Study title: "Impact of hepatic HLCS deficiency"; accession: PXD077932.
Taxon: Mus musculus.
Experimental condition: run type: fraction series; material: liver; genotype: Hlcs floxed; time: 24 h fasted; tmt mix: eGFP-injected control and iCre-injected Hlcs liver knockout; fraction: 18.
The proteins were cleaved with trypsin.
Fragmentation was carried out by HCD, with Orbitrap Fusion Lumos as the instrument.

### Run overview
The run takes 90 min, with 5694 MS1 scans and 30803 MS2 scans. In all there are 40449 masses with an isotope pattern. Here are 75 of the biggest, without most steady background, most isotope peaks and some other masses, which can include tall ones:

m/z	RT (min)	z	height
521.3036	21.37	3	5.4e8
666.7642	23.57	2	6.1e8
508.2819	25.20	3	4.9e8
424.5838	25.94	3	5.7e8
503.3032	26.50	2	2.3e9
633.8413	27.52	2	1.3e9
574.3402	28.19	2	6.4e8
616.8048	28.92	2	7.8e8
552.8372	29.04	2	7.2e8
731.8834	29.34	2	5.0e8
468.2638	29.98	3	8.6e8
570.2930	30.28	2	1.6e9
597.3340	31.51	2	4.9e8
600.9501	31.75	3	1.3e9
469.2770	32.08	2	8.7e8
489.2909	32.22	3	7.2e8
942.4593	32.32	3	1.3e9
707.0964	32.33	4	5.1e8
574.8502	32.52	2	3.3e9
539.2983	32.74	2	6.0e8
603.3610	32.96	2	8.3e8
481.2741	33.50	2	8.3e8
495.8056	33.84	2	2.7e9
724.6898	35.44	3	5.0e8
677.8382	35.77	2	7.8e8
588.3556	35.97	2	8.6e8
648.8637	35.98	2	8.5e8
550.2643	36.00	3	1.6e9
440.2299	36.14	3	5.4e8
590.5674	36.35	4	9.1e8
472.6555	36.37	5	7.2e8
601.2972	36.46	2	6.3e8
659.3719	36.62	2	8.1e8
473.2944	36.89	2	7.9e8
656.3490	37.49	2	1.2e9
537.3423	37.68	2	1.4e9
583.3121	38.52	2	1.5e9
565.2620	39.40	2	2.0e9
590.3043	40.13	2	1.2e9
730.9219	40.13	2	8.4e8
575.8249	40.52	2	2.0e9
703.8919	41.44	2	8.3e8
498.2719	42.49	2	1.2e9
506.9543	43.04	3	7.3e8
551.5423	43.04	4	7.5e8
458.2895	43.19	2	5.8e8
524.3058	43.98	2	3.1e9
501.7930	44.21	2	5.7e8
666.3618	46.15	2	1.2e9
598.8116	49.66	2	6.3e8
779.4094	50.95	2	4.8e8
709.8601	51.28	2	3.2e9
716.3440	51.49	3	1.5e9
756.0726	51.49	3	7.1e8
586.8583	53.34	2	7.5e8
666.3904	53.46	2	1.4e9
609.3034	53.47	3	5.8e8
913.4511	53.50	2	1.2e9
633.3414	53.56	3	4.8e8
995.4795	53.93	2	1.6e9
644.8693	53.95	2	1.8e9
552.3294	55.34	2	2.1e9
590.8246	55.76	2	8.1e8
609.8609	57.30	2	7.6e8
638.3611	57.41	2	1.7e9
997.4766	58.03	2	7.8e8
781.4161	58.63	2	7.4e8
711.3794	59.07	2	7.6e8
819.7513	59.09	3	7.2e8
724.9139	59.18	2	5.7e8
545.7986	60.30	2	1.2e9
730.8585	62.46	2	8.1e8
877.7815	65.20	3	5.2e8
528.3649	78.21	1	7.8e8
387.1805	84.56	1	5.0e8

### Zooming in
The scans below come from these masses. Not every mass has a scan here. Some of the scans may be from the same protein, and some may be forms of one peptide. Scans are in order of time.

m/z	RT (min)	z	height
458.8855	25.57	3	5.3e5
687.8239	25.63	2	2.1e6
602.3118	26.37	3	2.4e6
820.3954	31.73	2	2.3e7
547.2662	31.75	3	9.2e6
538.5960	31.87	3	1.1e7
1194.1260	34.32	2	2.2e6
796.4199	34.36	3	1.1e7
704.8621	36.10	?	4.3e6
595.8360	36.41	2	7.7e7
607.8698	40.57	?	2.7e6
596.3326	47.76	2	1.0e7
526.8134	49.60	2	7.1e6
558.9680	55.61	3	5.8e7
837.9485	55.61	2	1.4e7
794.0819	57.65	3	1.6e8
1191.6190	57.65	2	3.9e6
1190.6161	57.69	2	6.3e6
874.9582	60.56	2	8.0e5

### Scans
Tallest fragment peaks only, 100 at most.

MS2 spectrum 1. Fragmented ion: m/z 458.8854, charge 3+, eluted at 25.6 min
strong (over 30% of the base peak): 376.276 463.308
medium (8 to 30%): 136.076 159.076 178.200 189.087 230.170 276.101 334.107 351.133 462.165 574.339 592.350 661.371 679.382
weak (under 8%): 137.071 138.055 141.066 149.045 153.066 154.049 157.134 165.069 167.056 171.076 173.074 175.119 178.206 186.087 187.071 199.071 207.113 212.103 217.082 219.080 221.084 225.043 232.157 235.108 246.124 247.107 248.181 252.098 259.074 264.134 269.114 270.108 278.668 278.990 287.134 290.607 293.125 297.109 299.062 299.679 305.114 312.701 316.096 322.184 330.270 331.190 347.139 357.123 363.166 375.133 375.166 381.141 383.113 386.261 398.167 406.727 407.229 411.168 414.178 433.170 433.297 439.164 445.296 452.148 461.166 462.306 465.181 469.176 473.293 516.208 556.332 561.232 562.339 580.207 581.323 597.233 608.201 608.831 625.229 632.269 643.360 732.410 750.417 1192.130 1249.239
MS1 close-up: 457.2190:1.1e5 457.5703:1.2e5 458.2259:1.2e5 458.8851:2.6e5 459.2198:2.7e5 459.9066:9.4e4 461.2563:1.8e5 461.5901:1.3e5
Putative IDs: {"DAM(ox)QYASESK(tmt)": "99%"}
Source protein: Clathrin heavy chain 1 (Cltc, Q68FD5)
Peak identities: 136.08 = imm(Y) | 159.08 = a2 | 187.07 = b2 | 189.09 = internal SE-28 | 199.07 = internal SE-18 | 207.11 = internal YA-28 | 217.08 = internal SE | 219.08 = internal AM(ox) | 230.17 = whole tag | 232.16 = y2^2+ | 235.11 = internal YA | 270.11 = b3-64 | 276.10 = internal M(ox)Q | 316.10 = b3-18 | 331.19 = y4-18^2+ | 334.11 = b3 | 347.14 = internal AM(ox)Q | 363.17 = internal QYA | 376.28 = y1 | 398.17 = b4-64 | 439.16 = internal M(ox)QY | 445.30 = y2-18 | 462.17 = b4 | 463.31 = y2 | 561.23 = b5-64 | 574.34 = y3-18 | 592.35 = y3 | 597.23 = a5 | 608.20 = b5-17 | 625.23 = b5 | 632.27 = b6-64 | 661.37 = y4-18 | 679.38 = y4 | 732.41 = y5-18 | 750.42 = y5

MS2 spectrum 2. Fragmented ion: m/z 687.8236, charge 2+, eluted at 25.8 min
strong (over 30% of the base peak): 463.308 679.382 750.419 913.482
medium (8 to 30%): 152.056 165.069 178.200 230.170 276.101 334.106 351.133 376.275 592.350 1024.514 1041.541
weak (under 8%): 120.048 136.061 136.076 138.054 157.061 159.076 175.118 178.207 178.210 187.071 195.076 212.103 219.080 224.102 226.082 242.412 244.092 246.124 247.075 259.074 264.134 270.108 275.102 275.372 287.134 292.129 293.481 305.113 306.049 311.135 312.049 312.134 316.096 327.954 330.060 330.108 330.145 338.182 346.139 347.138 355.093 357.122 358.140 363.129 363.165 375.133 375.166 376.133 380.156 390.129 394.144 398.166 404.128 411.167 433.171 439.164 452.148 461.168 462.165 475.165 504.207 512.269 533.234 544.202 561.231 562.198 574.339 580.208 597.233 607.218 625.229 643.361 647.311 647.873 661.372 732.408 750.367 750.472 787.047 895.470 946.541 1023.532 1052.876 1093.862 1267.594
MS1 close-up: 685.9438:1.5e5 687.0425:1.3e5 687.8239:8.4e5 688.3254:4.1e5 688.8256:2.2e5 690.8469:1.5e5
Same neutral mass as scan 1, in a different charge state and at about the same time. The peaks in common include scan 1's b3, b4, b5, y1, y2, y3, y4 and y5.
Putative IDs: {"DAM(ox)QYASESK(tmt)": "99%"}
Source protein: Clathrin heavy chain 1 (Cltc, Q68FD5)
Peak identities: 136.08 = imm(Y) | 159.08 = a2 | 187.07 = b2 | 219.08 = internal AM(ox) | 230.17 = whole tag | 264.13 = internal QY-28 | 270.11 = b3-64 | 276.10 = internal M(ox)Q | 292.13 = internal QY | 316.10 = b3-18 | 334.11 = b3 | 347.14 = internal AM(ox)Q | 363.17 = internal QYA | 376.28 = y1 | 398.17 = b4-64 | 439.16 = internal M(ox)QY | 462.17 = b4 | 463.31 = y2 | 512.27 = y7-18^2+ | 561.23 = b5-64 | 574.34 = y3-18 | 592.35 = y3 | 597.23 = a5 | 607.22 = b5-18 | 625.23 = b5 | 661.37 = y4-18 | 679.38 = y4 | 732.41 = y5-18 | 750.42 = y5 | 895.47 = y6-18 | 913.48 = y6 | 1023.53 = y7-18 | 1024.51 = y7-17 | 1041.54 = y7

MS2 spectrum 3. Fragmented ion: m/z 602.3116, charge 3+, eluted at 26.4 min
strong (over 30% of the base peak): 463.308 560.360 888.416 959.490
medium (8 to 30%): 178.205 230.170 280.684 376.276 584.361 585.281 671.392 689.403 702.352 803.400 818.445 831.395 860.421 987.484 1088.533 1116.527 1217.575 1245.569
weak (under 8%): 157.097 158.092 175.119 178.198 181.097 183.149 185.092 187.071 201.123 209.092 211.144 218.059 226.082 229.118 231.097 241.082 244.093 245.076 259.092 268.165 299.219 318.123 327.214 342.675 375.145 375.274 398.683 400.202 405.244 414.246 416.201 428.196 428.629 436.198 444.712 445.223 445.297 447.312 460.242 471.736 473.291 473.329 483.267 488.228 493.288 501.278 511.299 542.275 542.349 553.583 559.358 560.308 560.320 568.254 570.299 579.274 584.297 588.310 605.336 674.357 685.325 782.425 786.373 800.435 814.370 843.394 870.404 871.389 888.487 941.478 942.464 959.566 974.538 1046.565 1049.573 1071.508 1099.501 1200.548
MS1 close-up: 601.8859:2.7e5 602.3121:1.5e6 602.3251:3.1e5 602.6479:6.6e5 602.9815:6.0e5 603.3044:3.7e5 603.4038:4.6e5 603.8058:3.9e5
Putative IDs: {"RGISSSNEGVEEPSK(tmt)": "99%"}
Source protein: CDKN2A-interacting protein (Cdkn2aip, Q8BI72)
Peak identities: 157.10 = internal GV | 185.09 = internal PS | 187.07 = internal EG | 201.12 = internal IS | 226.08 = internal NE-18 | 229.12 = internal VE | 230.17 = whole tag | 231.10 = internal EE-28 | 241.08 = internal EE-18 | 244.09 = internal NE | 259.09 = internal EE | 280.68 = y3^2+ | 299.22 = a3 | 327.21 = b3 | 342.68 = b7-18^2+ | 376.28 = y1 | 414.25 = b4 | 416.20 = b8^2+ | 436.20 = b9-17^2+ | 444.71 = b9^2+ | 445.30 = y2-18 | 463.31 = y2 | 483.27 = b5-18 | 501.28 = b5 | 542.35 = y3-18 | 560.36 = y3 | 570.30 = b6-18 | 588.31 = b6 | 671.39 = y4-18 | 674.36 = a7 | 685.33 = b7-17 | 689.40 = y4 | 702.35 = b7 | 800.44 = y5-18 | 803.40 = a8 | 814.37 = b8-17 | 818.45 = y5 | 831.40 = b8 | 860.42 = a9 | 870.40 = b9-18 | 871.39 = b9-17 | 888.42 = b9 | 959.49 = a10 | 974.54 = y7 | 987.48 = b10 | 1088.53 = a11 | 1099.50 = b11-17 | 1116.53 = b11 | 1217.58 = a12 | 1245.57 = b12

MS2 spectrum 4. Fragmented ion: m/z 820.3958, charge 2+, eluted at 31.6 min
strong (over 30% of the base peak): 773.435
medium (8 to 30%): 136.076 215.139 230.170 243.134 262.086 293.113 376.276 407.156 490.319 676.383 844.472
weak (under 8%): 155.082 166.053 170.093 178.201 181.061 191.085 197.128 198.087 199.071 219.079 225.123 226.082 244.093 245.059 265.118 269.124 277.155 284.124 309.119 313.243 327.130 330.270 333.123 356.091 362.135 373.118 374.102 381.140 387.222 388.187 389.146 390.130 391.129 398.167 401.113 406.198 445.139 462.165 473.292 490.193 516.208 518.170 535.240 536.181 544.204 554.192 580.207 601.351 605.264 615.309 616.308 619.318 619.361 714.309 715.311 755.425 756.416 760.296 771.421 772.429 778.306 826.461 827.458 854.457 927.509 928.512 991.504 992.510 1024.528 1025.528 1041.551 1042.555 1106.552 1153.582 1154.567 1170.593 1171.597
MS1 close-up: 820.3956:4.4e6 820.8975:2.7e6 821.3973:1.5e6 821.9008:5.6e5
Putative IDs: {"EIYENM(ox)APGENK(tmt)": "99%"}
Source protein: 26S proteasome non-ATPase regulatory subunit 2 (Psmd2, Q8VDM4)
Peak identities: 136.08 = imm(Y) | 155.08 = internal PG | 191.09 = internal M(ox)A-28 | 215.14 = a2 | 219.08 = internal M(ox)A | 225.12 = b2-18 | 226.08 = internal EN-18 | 230.17 = whole tag | 243.13 = b2 | 244.09 = internal EN | 262.09 = internal NM(ox) | 265.12 = internal YE-28 | 277.16 = internal IY | 284.12 = internal PGE | 293.11 = internal YE | 333.12 = internal NM(ox)A | 373.12 = internal ENM(ox)-18 | 376.28 = y1 | 388.19 = b3-18 | 389.15 = internal YEN-18 | 391.13 = internal ENM(ox) | 398.17 = internal PGEN | 406.20 = b3 | 407.16 = internal YEN | 462.17 = internal ENM(ox)A | 473.29 = y2-17 | 490.32 = y2 | 535.24 = b4 | 554.19 = internal YENM(ox) | 601.35 = y3-18 | 619.36 = y3 | 676.38 = y4 | 755.43 = y5-18 | 756.42 = y5-17 | 773.44 = y5 | 778.31 = b6-18 | 826.46 = y6-18 | 844.47 = y6 | 927.51 = y7-64 | 991.50 = y7 | 1041.55 = y8-64 | 1170.59 = y9-64

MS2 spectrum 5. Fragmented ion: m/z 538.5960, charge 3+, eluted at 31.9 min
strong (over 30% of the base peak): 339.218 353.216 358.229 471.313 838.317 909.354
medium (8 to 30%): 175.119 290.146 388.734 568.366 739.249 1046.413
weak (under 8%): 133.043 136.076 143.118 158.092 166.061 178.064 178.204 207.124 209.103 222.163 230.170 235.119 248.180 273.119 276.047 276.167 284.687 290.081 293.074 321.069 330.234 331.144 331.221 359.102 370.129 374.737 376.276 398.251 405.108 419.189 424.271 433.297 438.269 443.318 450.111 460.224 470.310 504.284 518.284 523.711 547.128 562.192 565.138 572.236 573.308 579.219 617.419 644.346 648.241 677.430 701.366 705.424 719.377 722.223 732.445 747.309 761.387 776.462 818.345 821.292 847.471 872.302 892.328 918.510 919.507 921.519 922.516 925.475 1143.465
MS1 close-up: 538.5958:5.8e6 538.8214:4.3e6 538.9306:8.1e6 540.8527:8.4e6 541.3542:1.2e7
Putative IDs: {"(tmt)-QLPHAVC(cam)C(cam)EDR": "99%"}
Source protein: Progranulin (Grn, P28798)
Peak identities: 133.04 = imm(C(cam)) | 158.09 = y1-17 | 175.12 = y1 | 207.12 = internal PH-28 | 209.10 = internal HA | 230.17 = whole tag | 235.12 = internal PH | 273.12 = y2-17 | 290.08 = internal C(cam)E | 290.15 = y2 | 293.07 = internal C(cam)C(cam)-28 | 321.07 = internal C(cam)C(cam) | 330.23 = a1 | 331.14 = internal AVC(cam) | 353.22 = b4^2+ | 358.23 = b1 | 370.13 = y5^2+ | 388.73 = b5^2+ | 405.11 = internal C(cam)ED | 419.19 = y3 | 438.27 = b6^2+ | 443.32 = a2 | 450.11 = internal C(cam)C(cam)E | 471.31 = b2 | 518.28 = b7^2+ | 523.71 = y8^2+ | 562.19 = y4-17 | 565.14 = internal C(cam)C(cam)ED | 568.37 = b3 | 572.24 = y9^2+ | 579.22 = y4 | 677.43 = a4 | 705.42 = b4 | 722.22 = y5-17 | 739.25 = y5 | 776.46 = b5 | 821.29 = y6-17 | 838.32 = y6 | 892.33 = y7-17 | 909.35 = y7 | 1046.41 = y8 | 1143.47 = y9

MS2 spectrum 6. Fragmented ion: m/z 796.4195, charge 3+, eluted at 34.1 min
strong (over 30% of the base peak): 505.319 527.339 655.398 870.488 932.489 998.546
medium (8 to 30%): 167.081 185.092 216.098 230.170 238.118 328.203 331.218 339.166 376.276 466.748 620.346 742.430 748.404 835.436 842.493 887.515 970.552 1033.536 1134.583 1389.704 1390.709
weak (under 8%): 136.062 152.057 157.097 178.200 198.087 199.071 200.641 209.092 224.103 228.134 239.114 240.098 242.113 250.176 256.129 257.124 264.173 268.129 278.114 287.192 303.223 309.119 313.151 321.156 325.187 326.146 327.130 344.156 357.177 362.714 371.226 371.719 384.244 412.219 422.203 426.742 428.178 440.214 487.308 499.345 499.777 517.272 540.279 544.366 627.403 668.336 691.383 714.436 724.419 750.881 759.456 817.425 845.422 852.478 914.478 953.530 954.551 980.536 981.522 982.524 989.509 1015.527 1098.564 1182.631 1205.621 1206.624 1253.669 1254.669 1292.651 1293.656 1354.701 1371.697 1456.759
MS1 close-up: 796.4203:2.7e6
Putative IDs: {"(tmt)-TPVQSQQPSATTPSGADEK(tmt)": "99%"}
Source protein: 26S proteasome non-ATPase regulatory subunit 2 (Psmd2, Q8VDM4)
Peak identities: 157.10 = internal PS-28 | 167.08 = internal PS-18 | 185.09 = internal PS | 198.09 = internal QS-18 | 216.10 = internal QS | 224.10 = internal PSG-18 | 228.13 = internal VQ | 230.17 = whole tag | 238.12 = internal PSA-18 | 242.11 = internal PSG | 256.13 = internal PSA | 257.12 = internal QQ | 303.22 = a1 | 313.15 = internal QPS | 325.19 = internal PVQ | 326.15 = internal QSQ-18 | 331.22 = b1 | 344.16 = internal QSQ | 357.18 = internal PSAT | 376.28 = y1 | 412.22 = internal PVQS | 428.18 = internal PSGAD | 466.75 = y7^2+ | 487.31 = y2-18 | 499.35 = a3 | 505.32 = y2 | 517.27 = y8^2+ | 527.34 = b3 | 540.28 = internal PVQSQ | 620.35 = y3 | 627.40 = a4 | 655.40 = b4 | 668.34 = internal PVQSQQ | 691.38 = y4 | 714.44 = a5 | 724.42 = b5-18 | 742.43 = b5 | 748.40 = y5 | 817.43 = y6-18 | 835.44 = y6 | 842.49 = a6 | 852.48 = b6-18 | 870.49 = b6 | 914.48 = y7-18 | 932.49 = y7 | 970.55 = a7 | 980.54 = b7-18 | 981.52 = b7-17 | 982.52 = b7-17 isotope | 998.55 = b7 | 1015.53 = y8-18 | 1033.54 = y8 | 1134.58 = y9 | 1182.63 = b9 | 1205.62 = y10 | 1253.67 = b10 | 1254.67 = b10 isotope | 1292.65 = y11 | 1293.66 = y11 isotope | 1371.70 = y12-18 | 1389.70 = y12 | 1390.71 = y12 isotope

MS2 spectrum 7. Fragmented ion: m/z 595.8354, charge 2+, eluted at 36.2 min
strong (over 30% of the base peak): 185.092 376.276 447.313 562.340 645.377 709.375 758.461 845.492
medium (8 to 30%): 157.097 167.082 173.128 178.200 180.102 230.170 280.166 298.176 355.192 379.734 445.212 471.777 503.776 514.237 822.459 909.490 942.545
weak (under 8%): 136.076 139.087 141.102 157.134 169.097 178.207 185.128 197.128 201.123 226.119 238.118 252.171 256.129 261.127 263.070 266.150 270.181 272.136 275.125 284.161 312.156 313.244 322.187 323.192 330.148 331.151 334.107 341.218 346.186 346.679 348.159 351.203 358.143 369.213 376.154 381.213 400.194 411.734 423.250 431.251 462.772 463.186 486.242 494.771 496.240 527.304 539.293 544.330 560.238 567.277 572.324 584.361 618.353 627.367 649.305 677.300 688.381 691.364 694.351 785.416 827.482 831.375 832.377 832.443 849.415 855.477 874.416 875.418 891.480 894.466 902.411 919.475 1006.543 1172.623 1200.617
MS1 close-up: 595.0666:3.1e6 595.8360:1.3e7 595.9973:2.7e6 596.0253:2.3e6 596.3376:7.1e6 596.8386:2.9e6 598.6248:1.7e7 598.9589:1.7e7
Putative IDs: {"LAPSLM(ox)DAK(tmt)": "99%"}
Source protein: Glycine N-acyltransferase-like protein Keg1 (Keg1, Q9DCY0)
Peak identities: 141.10 = internal AP-28 | 157.10 = internal PS-28 | 157.13 = a2 | 167.08 = internal PS-18 | 169.10 = internal AP | 173.13 = internal SL-28 | 185.09 = internal PS | 185.13 = b2 | 201.12 = internal SL | 230.17 = whole tag | 238.12 = internal APS-18 | 256.13 = internal APS | 261.13 = internal LM(ox) | 263.07 = internal M(ox)D | 280.17 = internal PSL-18 | 298.18 = internal PSL | 323.19 = y4-64^2+ | 330.15 = internal SLM(ox)-18 | 334.11 = internal M(ox)DA | 341.22 = a4 | 346.19 = y4-18^2+ | 346.68 = y4-17^2+ | 348.16 = internal SLM(ox) | 351.20 = b4-18 | 355.19 = y4^2+ | 369.21 = b4 | 376.15 = internal LM(ox)D | 376.28 = y1 | 379.73 = y5-64^2+ | 411.73 = y5^2+ | 445.21 = internal PSLM(ox) | 447.31 = y2 | 463.19 = internal SLM(ox)D | 471.78 = y7-64^2+ | 494.77 = y7-18^2+ | 503.78 = y7^2+ | 539.29 = y8^2+ | 544.33 = y3-18 | 560.24 = internal PSLM(ox)D | 562.34 = y3 | 645.38 = y4-64 | 691.36 = y4-18 | 709.38 = y4 | 758.46 = y5-64 | 822.46 = y5 | 845.49 = y6-64 | 891.48 = y6-18 | 909.49 = y6 | 942.55 = y7-64 | 1006.54 = y7

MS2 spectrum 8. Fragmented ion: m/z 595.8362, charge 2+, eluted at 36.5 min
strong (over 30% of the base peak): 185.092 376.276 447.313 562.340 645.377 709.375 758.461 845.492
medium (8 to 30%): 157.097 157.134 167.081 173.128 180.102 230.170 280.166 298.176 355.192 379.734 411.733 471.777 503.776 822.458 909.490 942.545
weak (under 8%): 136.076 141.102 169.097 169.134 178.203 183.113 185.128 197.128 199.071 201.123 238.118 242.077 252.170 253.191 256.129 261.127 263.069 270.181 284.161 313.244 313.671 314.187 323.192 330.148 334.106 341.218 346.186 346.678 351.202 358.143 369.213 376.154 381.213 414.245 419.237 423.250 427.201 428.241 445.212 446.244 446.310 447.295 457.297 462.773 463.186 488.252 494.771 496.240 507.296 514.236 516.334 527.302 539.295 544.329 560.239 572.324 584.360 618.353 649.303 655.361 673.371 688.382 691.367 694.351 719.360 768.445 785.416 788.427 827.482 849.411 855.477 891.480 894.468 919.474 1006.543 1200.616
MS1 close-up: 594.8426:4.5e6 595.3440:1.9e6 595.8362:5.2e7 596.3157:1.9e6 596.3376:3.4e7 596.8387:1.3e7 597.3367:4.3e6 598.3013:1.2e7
Same precursor as scan 7 and at about the same time. The peaks in common include that scan's y4, y4^2+, y5, y5^2+, y6, y7, y7^2+ and y8^2+.
Putative IDs: {"LAPSLM(ox)DAK(tmt)": "99%"}
Source protein: Glycine N-acyltransferase-like protein Keg1 (Keg1, Q9DCY0)
Peak identities: 141.10 = internal AP-28 | 157.10 = internal PS-28 | 157.13 = a2 | 167.08 = internal PS-18 | 169.10 = internal AP | 173.13 = internal SL-28 | 183.11 = internal SL-18 | 185.09 = internal PS | 185.13 = b2 | 201.12 = internal SL | 230.17 = whole tag | 238.12 = internal APS-18 | 256.13 = internal APS | 261.13 = internal LM(ox) | 263.07 = internal M(ox)D | 280.17 = internal PSL-18 | 298.18 = internal PSL | 323.19 = y4-64^2+ | 334.11 = internal M(ox)DA | 341.22 = a4 | 346.19 = y4-18^2+ | 346.68 = y4-17^2+ | 351.20 = b4-18 | 355.19 = y4^2+ | 369.21 = b4 | 376.15 = internal LM(ox)D | 376.28 = y1 | 379.73 = y5-64^2+ | 411.73 = y5^2+ | 445.21 = internal PSLM(ox) | 446.24 = y6-18^2+ | 447.31 = y2 | 463.19 = internal SLM(ox)D | 471.78 = y7-64^2+ | 494.77 = y7-18^2+ | 503.78 = y7^2+ | 507.30 = y8-64^2+ | 539.30 = y8^2+ | 544.33 = y3-18 | 560.24 = internal PSLM(ox)D | 562.34 = y3 | 645.38 = y4-64 | 691.37 = y4-18 | 709.38 = y4 | 758.46 = y5-64 | 822.46 = y5 | 845.49 = y6-64 | 891.48 = y6-18 | 909.49 = y6 | 942.55 = y7-64 | 1006.54 = y7

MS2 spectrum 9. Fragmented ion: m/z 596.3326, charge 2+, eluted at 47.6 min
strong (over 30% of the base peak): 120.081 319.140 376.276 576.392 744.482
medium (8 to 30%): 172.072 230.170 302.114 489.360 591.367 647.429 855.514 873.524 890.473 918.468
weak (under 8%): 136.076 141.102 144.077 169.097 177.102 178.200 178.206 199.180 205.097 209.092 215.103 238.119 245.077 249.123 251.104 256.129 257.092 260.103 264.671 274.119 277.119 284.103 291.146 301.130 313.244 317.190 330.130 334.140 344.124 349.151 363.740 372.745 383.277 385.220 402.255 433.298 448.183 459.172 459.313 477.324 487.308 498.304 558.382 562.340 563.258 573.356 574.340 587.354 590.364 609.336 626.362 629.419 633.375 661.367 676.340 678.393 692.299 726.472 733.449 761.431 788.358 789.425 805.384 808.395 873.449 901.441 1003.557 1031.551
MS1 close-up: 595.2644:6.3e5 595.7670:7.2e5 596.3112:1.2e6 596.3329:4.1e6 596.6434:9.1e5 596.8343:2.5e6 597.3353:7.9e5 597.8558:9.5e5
Putative IDs: {"NGFEPASLK(tmt)": "99%"}
Source protein: Myosin-9 (Myh9, Q8VDD5)
Peak identities: 120.08 = imm(F) | 141.10 = internal PA-28 | 144.08 = a2 | 169.10 = internal PA | 172.07 = b2 | 177.10 = internal GF-28 | 205.10 = internal GF | 230.17 = whole tag | 238.12 = internal PAS-18 | 249.12 = internal FE-28 | 256.13 = internal PAS | 277.12 = internal FE | 291.15 = a3 | 301.13 = b3-18 | 302.11 = b3-17 | 319.14 = b3 | 334.14 = internal GFE | 363.74 = y5-18^2+ | 372.75 = y5^2+ | 376.28 = y1 | 448.18 = b4 | 489.36 = y2 | 558.38 = y3-18 | 576.39 = y3 | 629.42 = y4-18 | 647.43 = y4 | 726.47 = y5-18 | 744.48 = y5 | 855.51 = y6-18 | 873.52 = y6

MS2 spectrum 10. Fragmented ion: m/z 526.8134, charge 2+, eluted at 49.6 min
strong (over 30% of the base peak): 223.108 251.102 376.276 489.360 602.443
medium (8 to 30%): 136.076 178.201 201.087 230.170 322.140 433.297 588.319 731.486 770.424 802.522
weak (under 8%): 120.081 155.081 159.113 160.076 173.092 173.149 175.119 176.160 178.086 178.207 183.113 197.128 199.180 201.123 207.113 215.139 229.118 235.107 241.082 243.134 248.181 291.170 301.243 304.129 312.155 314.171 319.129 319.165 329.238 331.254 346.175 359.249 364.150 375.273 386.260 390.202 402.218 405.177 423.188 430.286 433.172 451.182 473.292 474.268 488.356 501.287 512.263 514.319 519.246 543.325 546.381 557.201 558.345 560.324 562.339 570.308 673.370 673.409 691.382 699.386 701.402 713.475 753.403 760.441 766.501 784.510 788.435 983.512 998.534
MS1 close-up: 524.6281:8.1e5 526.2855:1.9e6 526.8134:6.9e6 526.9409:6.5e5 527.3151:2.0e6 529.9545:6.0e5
Putative IDs: {"SYAELIK(tmt)": "95%"}
Source protein: Ubiquitin carboxyl-terminal hydrolase 15 (Usp15, Q8R5H1)
Peak identities: 136.08 = imm(Y) | 173.09 = internal AE-28 | 201.09 = internal AE | 207.11 = internal YA-28 | 215.14 = internal EL-28 | 223.11 = a2 | 230.17 = whole tag | 235.11 = internal YA | 243.13 = internal EL | 251.10 = b2 | 304.13 = b3-18 | 314.17 = internal AEL | 322.14 = b3 | 359.25 = y1-17 | 364.15 = internal YAE | 376.28 = y1 | 423.19 = a4 | 433.17 = b4-18 | 451.18 = b4 | 489.36 = y2 | 602.44 = y3 | 713.48 = y4-18 | 731.49 = y4 | 784.51 = y5-18 | 802.52 = y5

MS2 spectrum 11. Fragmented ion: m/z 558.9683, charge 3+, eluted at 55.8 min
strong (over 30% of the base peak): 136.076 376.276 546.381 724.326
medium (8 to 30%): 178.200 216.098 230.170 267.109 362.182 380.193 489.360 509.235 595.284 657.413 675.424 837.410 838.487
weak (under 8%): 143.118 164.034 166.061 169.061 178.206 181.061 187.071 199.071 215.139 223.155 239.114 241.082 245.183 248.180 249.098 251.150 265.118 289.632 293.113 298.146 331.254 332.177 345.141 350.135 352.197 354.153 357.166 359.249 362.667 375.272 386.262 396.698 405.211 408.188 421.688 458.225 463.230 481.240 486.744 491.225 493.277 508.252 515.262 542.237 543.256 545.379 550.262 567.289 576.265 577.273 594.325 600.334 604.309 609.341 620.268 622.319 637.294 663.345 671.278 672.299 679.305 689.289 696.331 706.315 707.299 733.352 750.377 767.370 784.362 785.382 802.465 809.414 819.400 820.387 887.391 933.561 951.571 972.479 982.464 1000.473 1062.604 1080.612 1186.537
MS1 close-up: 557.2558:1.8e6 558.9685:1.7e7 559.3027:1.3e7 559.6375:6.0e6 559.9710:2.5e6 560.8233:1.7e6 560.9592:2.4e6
Putative IDs: {"(tmt)-DFM(ox)GR(cit)FEGLK(tmt)": "90%"}
Source protein: Glutathione S-transferase Mu 2 (Gstm2, P15626)
Peak identities: 230.17 = whole tag | 245.18 = y2^2+ | 359.25 = y1-17 | 362.18 = internal GR(cit)F | 376.28 = y1 | 489.36 = y2 | 491.23 = internal GR(cit)FE | 546.38 = y3 | 657.41 = y4-18 | 675.42 = y4 | 972.48 = a6 | 982.46 = b6-18 | 1000.47 = b6 | 1186.54 = b8

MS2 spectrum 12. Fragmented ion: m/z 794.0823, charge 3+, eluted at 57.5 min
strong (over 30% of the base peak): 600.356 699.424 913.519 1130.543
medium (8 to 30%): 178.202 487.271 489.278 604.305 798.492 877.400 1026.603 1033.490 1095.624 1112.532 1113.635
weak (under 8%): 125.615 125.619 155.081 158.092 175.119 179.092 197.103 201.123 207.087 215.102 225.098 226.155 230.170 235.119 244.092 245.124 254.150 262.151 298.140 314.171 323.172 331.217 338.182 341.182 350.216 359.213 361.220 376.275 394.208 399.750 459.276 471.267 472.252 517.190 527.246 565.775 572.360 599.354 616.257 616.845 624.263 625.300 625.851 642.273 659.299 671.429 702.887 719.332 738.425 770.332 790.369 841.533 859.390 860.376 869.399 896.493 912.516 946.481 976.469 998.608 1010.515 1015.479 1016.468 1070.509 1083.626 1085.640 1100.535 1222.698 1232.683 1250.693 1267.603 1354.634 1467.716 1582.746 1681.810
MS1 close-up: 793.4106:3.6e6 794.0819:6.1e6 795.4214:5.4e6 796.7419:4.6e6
Putative IDs: {"(tmt)-EQIVVDLSHPGVSADDQVSR": "99%"}
Source protein: UDP-glucose 6-dehydrogenase (Ugdh, O70475)
Peak identities: 155.08 = internal PG | 158.09 = y1-17 | 175.12 = y1 | 197.10 = internal SH-28 | 201.12 = internal LS | 207.09 = internal SH-18 | 215.10 = internal VD | 225.10 = internal SH | 230.17 = whole tag | 235.12 = internal HP | 244.09 = internal DQ | 245.12 = y2-17 | 254.15 = internal PGV | 262.15 = y2 | 314.17 = internal VVD | 331.22 = a1 | 338.18 = internal LSH | 341.18 = internal PGVS | 359.21 = b1 | 361.22 = y3 | 459.28 = a2 | 471.27 = y4-18 | 472.25 = y4-17 | 487.27 = b2 | 489.28 = y4 | 527.25 = internal PGVSAD | 565.78 = y11^2+ | 572.36 = a3 | 600.36 = b3 | 604.31 = y5 | 616.85 = b9-18^2+ | 625.30 = y12-18^2+ | 625.85 = b9^2+ | 671.43 = a4 | 699.42 = b4 | 702.89 = b11^2+ | 719.33 = y6 | 790.37 = y7 | 798.49 = b5 | 859.39 = y8-18 | 860.38 = y8-17 | 877.40 = y8 | 896.49 = b6-17 | 913.52 = b6 | 946.48 = b16^2+ | 976.47 = y9 | 998.61 = a7 | 1010.52 = b17^2+ | 1015.48 = y10-18 | 1016.47 = y10-17 | 1026.60 = b7 | 1033.49 = y10 | 1085.64 = a8 | 1095.62 = b8-18 | 1112.53 = y11-18 | 1113.64 = b8 | 1130.54 = y11 | 1222.70 = a9 | 1232.68 = b9-18 | 1250.69 = b9 | 1267.60 = y12 | 1354.63 = y13 | 1467.72 = y14 | 1582.75 = y15 | 1681.81 = y16

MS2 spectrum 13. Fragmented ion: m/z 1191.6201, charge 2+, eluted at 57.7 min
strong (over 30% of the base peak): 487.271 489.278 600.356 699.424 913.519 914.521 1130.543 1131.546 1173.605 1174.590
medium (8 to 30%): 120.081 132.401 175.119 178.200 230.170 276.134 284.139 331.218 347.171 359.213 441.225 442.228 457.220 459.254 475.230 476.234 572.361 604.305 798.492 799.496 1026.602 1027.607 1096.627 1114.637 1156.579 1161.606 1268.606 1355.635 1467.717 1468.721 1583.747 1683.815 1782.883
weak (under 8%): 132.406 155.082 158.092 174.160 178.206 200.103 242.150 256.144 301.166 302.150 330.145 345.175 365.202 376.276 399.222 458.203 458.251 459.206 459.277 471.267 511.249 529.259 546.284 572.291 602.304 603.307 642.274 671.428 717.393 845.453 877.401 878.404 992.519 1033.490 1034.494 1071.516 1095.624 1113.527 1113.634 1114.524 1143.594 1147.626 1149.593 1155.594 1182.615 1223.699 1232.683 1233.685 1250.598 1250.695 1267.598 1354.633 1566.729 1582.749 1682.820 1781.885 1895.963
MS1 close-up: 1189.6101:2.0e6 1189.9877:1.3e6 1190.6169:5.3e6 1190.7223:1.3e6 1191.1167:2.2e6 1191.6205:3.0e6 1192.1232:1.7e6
Putative IDs: {"(tmt)-EQIVVDLSHPGVSADDQVSR picked at isotope +2": "99%"}
Source protein: UDP-glucose 6-dehydrogenase (Ugdh, O70475)
Peak identities: 158.09 = y1-17 | 175.12 = y1 | 230.17 = whole tag | 331.22 = a1 | 359.21 = b1 | 459.28 = a2 | 471.27 = y4-18 | 487.27 = b2 | 489.28 = y4 | 572.36 = a3 | 600.36 = b3 | 604.31 = y5 | 671.43 = a4 | 699.42 = b4 | 798.49 = b5 | 799.50 = b5 isotope | 877.40 = y8 | 878.40 = y8 isotope | 913.52 = b6 | 914.52 = b6 isotope | 1026.60 = b7 | 1027.61 = b7 isotope | 1033.49 = y10 | 1034.49 = y10 isotope | 1095.62 = b8-18 | 1096.63 = b8-18 isotope | 1113.53 = y11-17 | 1113.63 = b8 | 1114.52 = y11-17 isotope | 1114.64 = b8 isotope | 1130.54 = y11 | 1131.55 = y11 isotope | 1232.68 = b9-18 | 1233.69 = b9-18 isotope | 1250.70 = b9 | 1267.60 = y12 | 1268.61 = y12 isotope | 1354.63 = y13 | 1355.64 = y13 isotope | 1467.72 = y14 | 1468.72 = y14 isotope | 1582.75 = y15 | 1583.75 = y15 isotope

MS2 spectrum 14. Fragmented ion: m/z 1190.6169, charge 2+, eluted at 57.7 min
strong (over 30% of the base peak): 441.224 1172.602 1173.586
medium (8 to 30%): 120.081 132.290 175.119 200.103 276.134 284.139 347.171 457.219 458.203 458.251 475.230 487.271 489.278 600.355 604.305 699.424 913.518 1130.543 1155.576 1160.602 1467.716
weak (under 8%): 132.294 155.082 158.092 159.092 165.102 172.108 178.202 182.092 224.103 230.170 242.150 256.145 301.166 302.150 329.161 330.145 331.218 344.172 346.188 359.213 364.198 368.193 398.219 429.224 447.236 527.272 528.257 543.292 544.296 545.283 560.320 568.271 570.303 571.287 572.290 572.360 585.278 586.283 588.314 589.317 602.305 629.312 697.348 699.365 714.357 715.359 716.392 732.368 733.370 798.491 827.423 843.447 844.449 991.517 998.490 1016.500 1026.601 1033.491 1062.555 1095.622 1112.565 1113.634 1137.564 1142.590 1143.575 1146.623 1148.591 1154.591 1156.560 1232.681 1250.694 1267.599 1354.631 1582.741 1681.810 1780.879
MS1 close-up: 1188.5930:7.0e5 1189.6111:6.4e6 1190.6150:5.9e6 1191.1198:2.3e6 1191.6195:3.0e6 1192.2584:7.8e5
The same neutral mass as scan 12, in a different charge state and at about the same time. Recurring here: that scan's y5, y10, y11, y12, y13, y14, y15 and y16.
Putative IDs: {"(tmt)-EQIVVDLSHPGVSADDQVSR": "99%"}
Source protein: UDP-glucose 6-dehydrogenase (Ugdh, O70475)
Peak identities: 158.09 = y1-17 | 175.12 = y1 | 230.17 = whole tag | 331.22 = a1 | 359.21 = b1 | 487.27 = b2 | 489.28 = y4 | 572.36 = a3 | 600.36 = b3 | 604.31 = y5 | 699.42 = b4 | 798.49 = b5 | 913.52 = b6 | 1026.60 = b7 | 1033.49 = y10 | 1095.62 = b8-18 | 1113.63 = b8 | 1130.54 = y11 | 1232.68 = b9-18 | 1250.69 = b9 | 1267.60 = y12 | 1354.63 = y13 | 1467.72 = y14 | 1582.74 = y15 | 1681.81 = y16 | 1780.88 = y17

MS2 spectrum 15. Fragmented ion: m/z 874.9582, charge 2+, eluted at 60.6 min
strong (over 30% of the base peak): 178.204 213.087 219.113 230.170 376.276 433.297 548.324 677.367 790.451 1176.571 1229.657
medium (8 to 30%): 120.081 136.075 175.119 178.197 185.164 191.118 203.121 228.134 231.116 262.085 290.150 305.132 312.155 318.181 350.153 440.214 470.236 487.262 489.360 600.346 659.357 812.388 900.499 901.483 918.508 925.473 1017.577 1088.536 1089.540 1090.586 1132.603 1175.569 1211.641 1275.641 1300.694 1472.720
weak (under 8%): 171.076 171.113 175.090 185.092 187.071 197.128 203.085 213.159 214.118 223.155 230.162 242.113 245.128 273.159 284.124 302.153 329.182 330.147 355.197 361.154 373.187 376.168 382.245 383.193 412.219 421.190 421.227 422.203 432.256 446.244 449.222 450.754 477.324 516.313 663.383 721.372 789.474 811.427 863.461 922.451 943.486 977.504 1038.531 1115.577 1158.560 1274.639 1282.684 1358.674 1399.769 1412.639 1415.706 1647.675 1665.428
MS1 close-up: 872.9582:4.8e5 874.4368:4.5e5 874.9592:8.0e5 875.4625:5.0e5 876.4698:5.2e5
Putative IDs: {"FAMVAPDVQIEDGK(tmt)": "99%"}
Source protein: SUMO-activating enzyme subunit 2 (Uba2, Q9Z1F9)
Peak identities: 120.08 = imm(F) | 171.11 = internal VA | 175.09 = internal AM-28 | 185.09 = internal PD-28 | 191.12 = a2 | 203.09 = internal AM | 203.12 = internal MV-28 | 213.09 = internal PD | 219.11 = b2 | 228.13 = internal VQ | 230.17 = whole tag | 231.12 = internal MV | 284.12 = internal APD | 302.15 = internal AMV | 312.16 = internal PDV | 350.15 = b3 | 373.19 = internal AMVA | 376.28 = y1 | 383.19 = internal VAPD | 421.23 = a4 | 433.30 = y2 | 440.21 = internal PDVQ | 449.22 = b4 | 548.32 = y3 | 659.36 = y4-18 | 677.37 = y4 | 790.45 = y5 | 900.50 = y6-18 | 901.48 = y6-17 | 918.51 = y6 | 1017.58 = y7 | 1115.58 = y8-17 | 1132.60 = y8 | 1211.64 = y9-18 | 1229.66 = y9 | 1282.68 = y10-18 | 1300.69 = y10 | 1399.77 = y11

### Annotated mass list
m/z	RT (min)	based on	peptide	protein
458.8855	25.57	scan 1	DAM(ox)QYASESK(tmt)	Cltc
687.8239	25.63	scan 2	DAM(ox)QYASESK(tmt)	Cltc
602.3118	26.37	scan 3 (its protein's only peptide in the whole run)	RGISSSNEGVEEPSK(tmt)	Cdkn2aip (rests on one peptide)
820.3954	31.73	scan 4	EIYENM(ox)APGENK(tmt)	Psmd2
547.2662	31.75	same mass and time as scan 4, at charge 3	EIYENM(ox)APGENK(tmt)	Psmd2
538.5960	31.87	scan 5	(tmt)-QLPHAVC(cam)C(cam)EDR	Grn
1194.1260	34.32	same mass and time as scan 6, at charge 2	(tmt)-TPVQSQQPSATTPSGADEK(tmt)	Psmd2
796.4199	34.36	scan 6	(tmt)-TPVQSQQPSATTPSGADEK(tmt)	Psmd2
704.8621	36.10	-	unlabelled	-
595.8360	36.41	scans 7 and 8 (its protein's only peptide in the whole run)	LAPSLM(ox)DAK(tmt)	Keg1 (rests on one peptide)
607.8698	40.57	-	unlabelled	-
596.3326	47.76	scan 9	NGFEPASLK(tmt)	Myh9
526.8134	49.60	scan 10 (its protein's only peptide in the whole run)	SYAELIK(tmt)	Usp15 (rests on one peptide)
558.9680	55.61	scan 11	(tmt)-DFM(ox)GR(cit)FEGLK(tmt)	Gstm2
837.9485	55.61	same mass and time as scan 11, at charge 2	(tmt)-DFM(ox)GR(cit)FEGLK(tmt)	Gstm2
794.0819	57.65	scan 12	(tmt)-EQIVVDLSHPGVSADDQVSR	Ugdh
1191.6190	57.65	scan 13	(tmt)-EQIVVDLSHPGVSADDQVSR picked at isotope +2	Ugdh
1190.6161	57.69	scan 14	(tmt)-EQIVVDLSHPGVSADDQVSR	Ugdh
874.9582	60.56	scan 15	FAMVAPDVQIEDGK(tmt)	Uba2

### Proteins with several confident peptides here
- Scans 4 and 6: 2 peptides of 26S proteasome non-ATPase regulatory subunit 2 (Psmd2, Q8VDM4). These scans cover residues 9-27 and 108-119 of its 908 residues.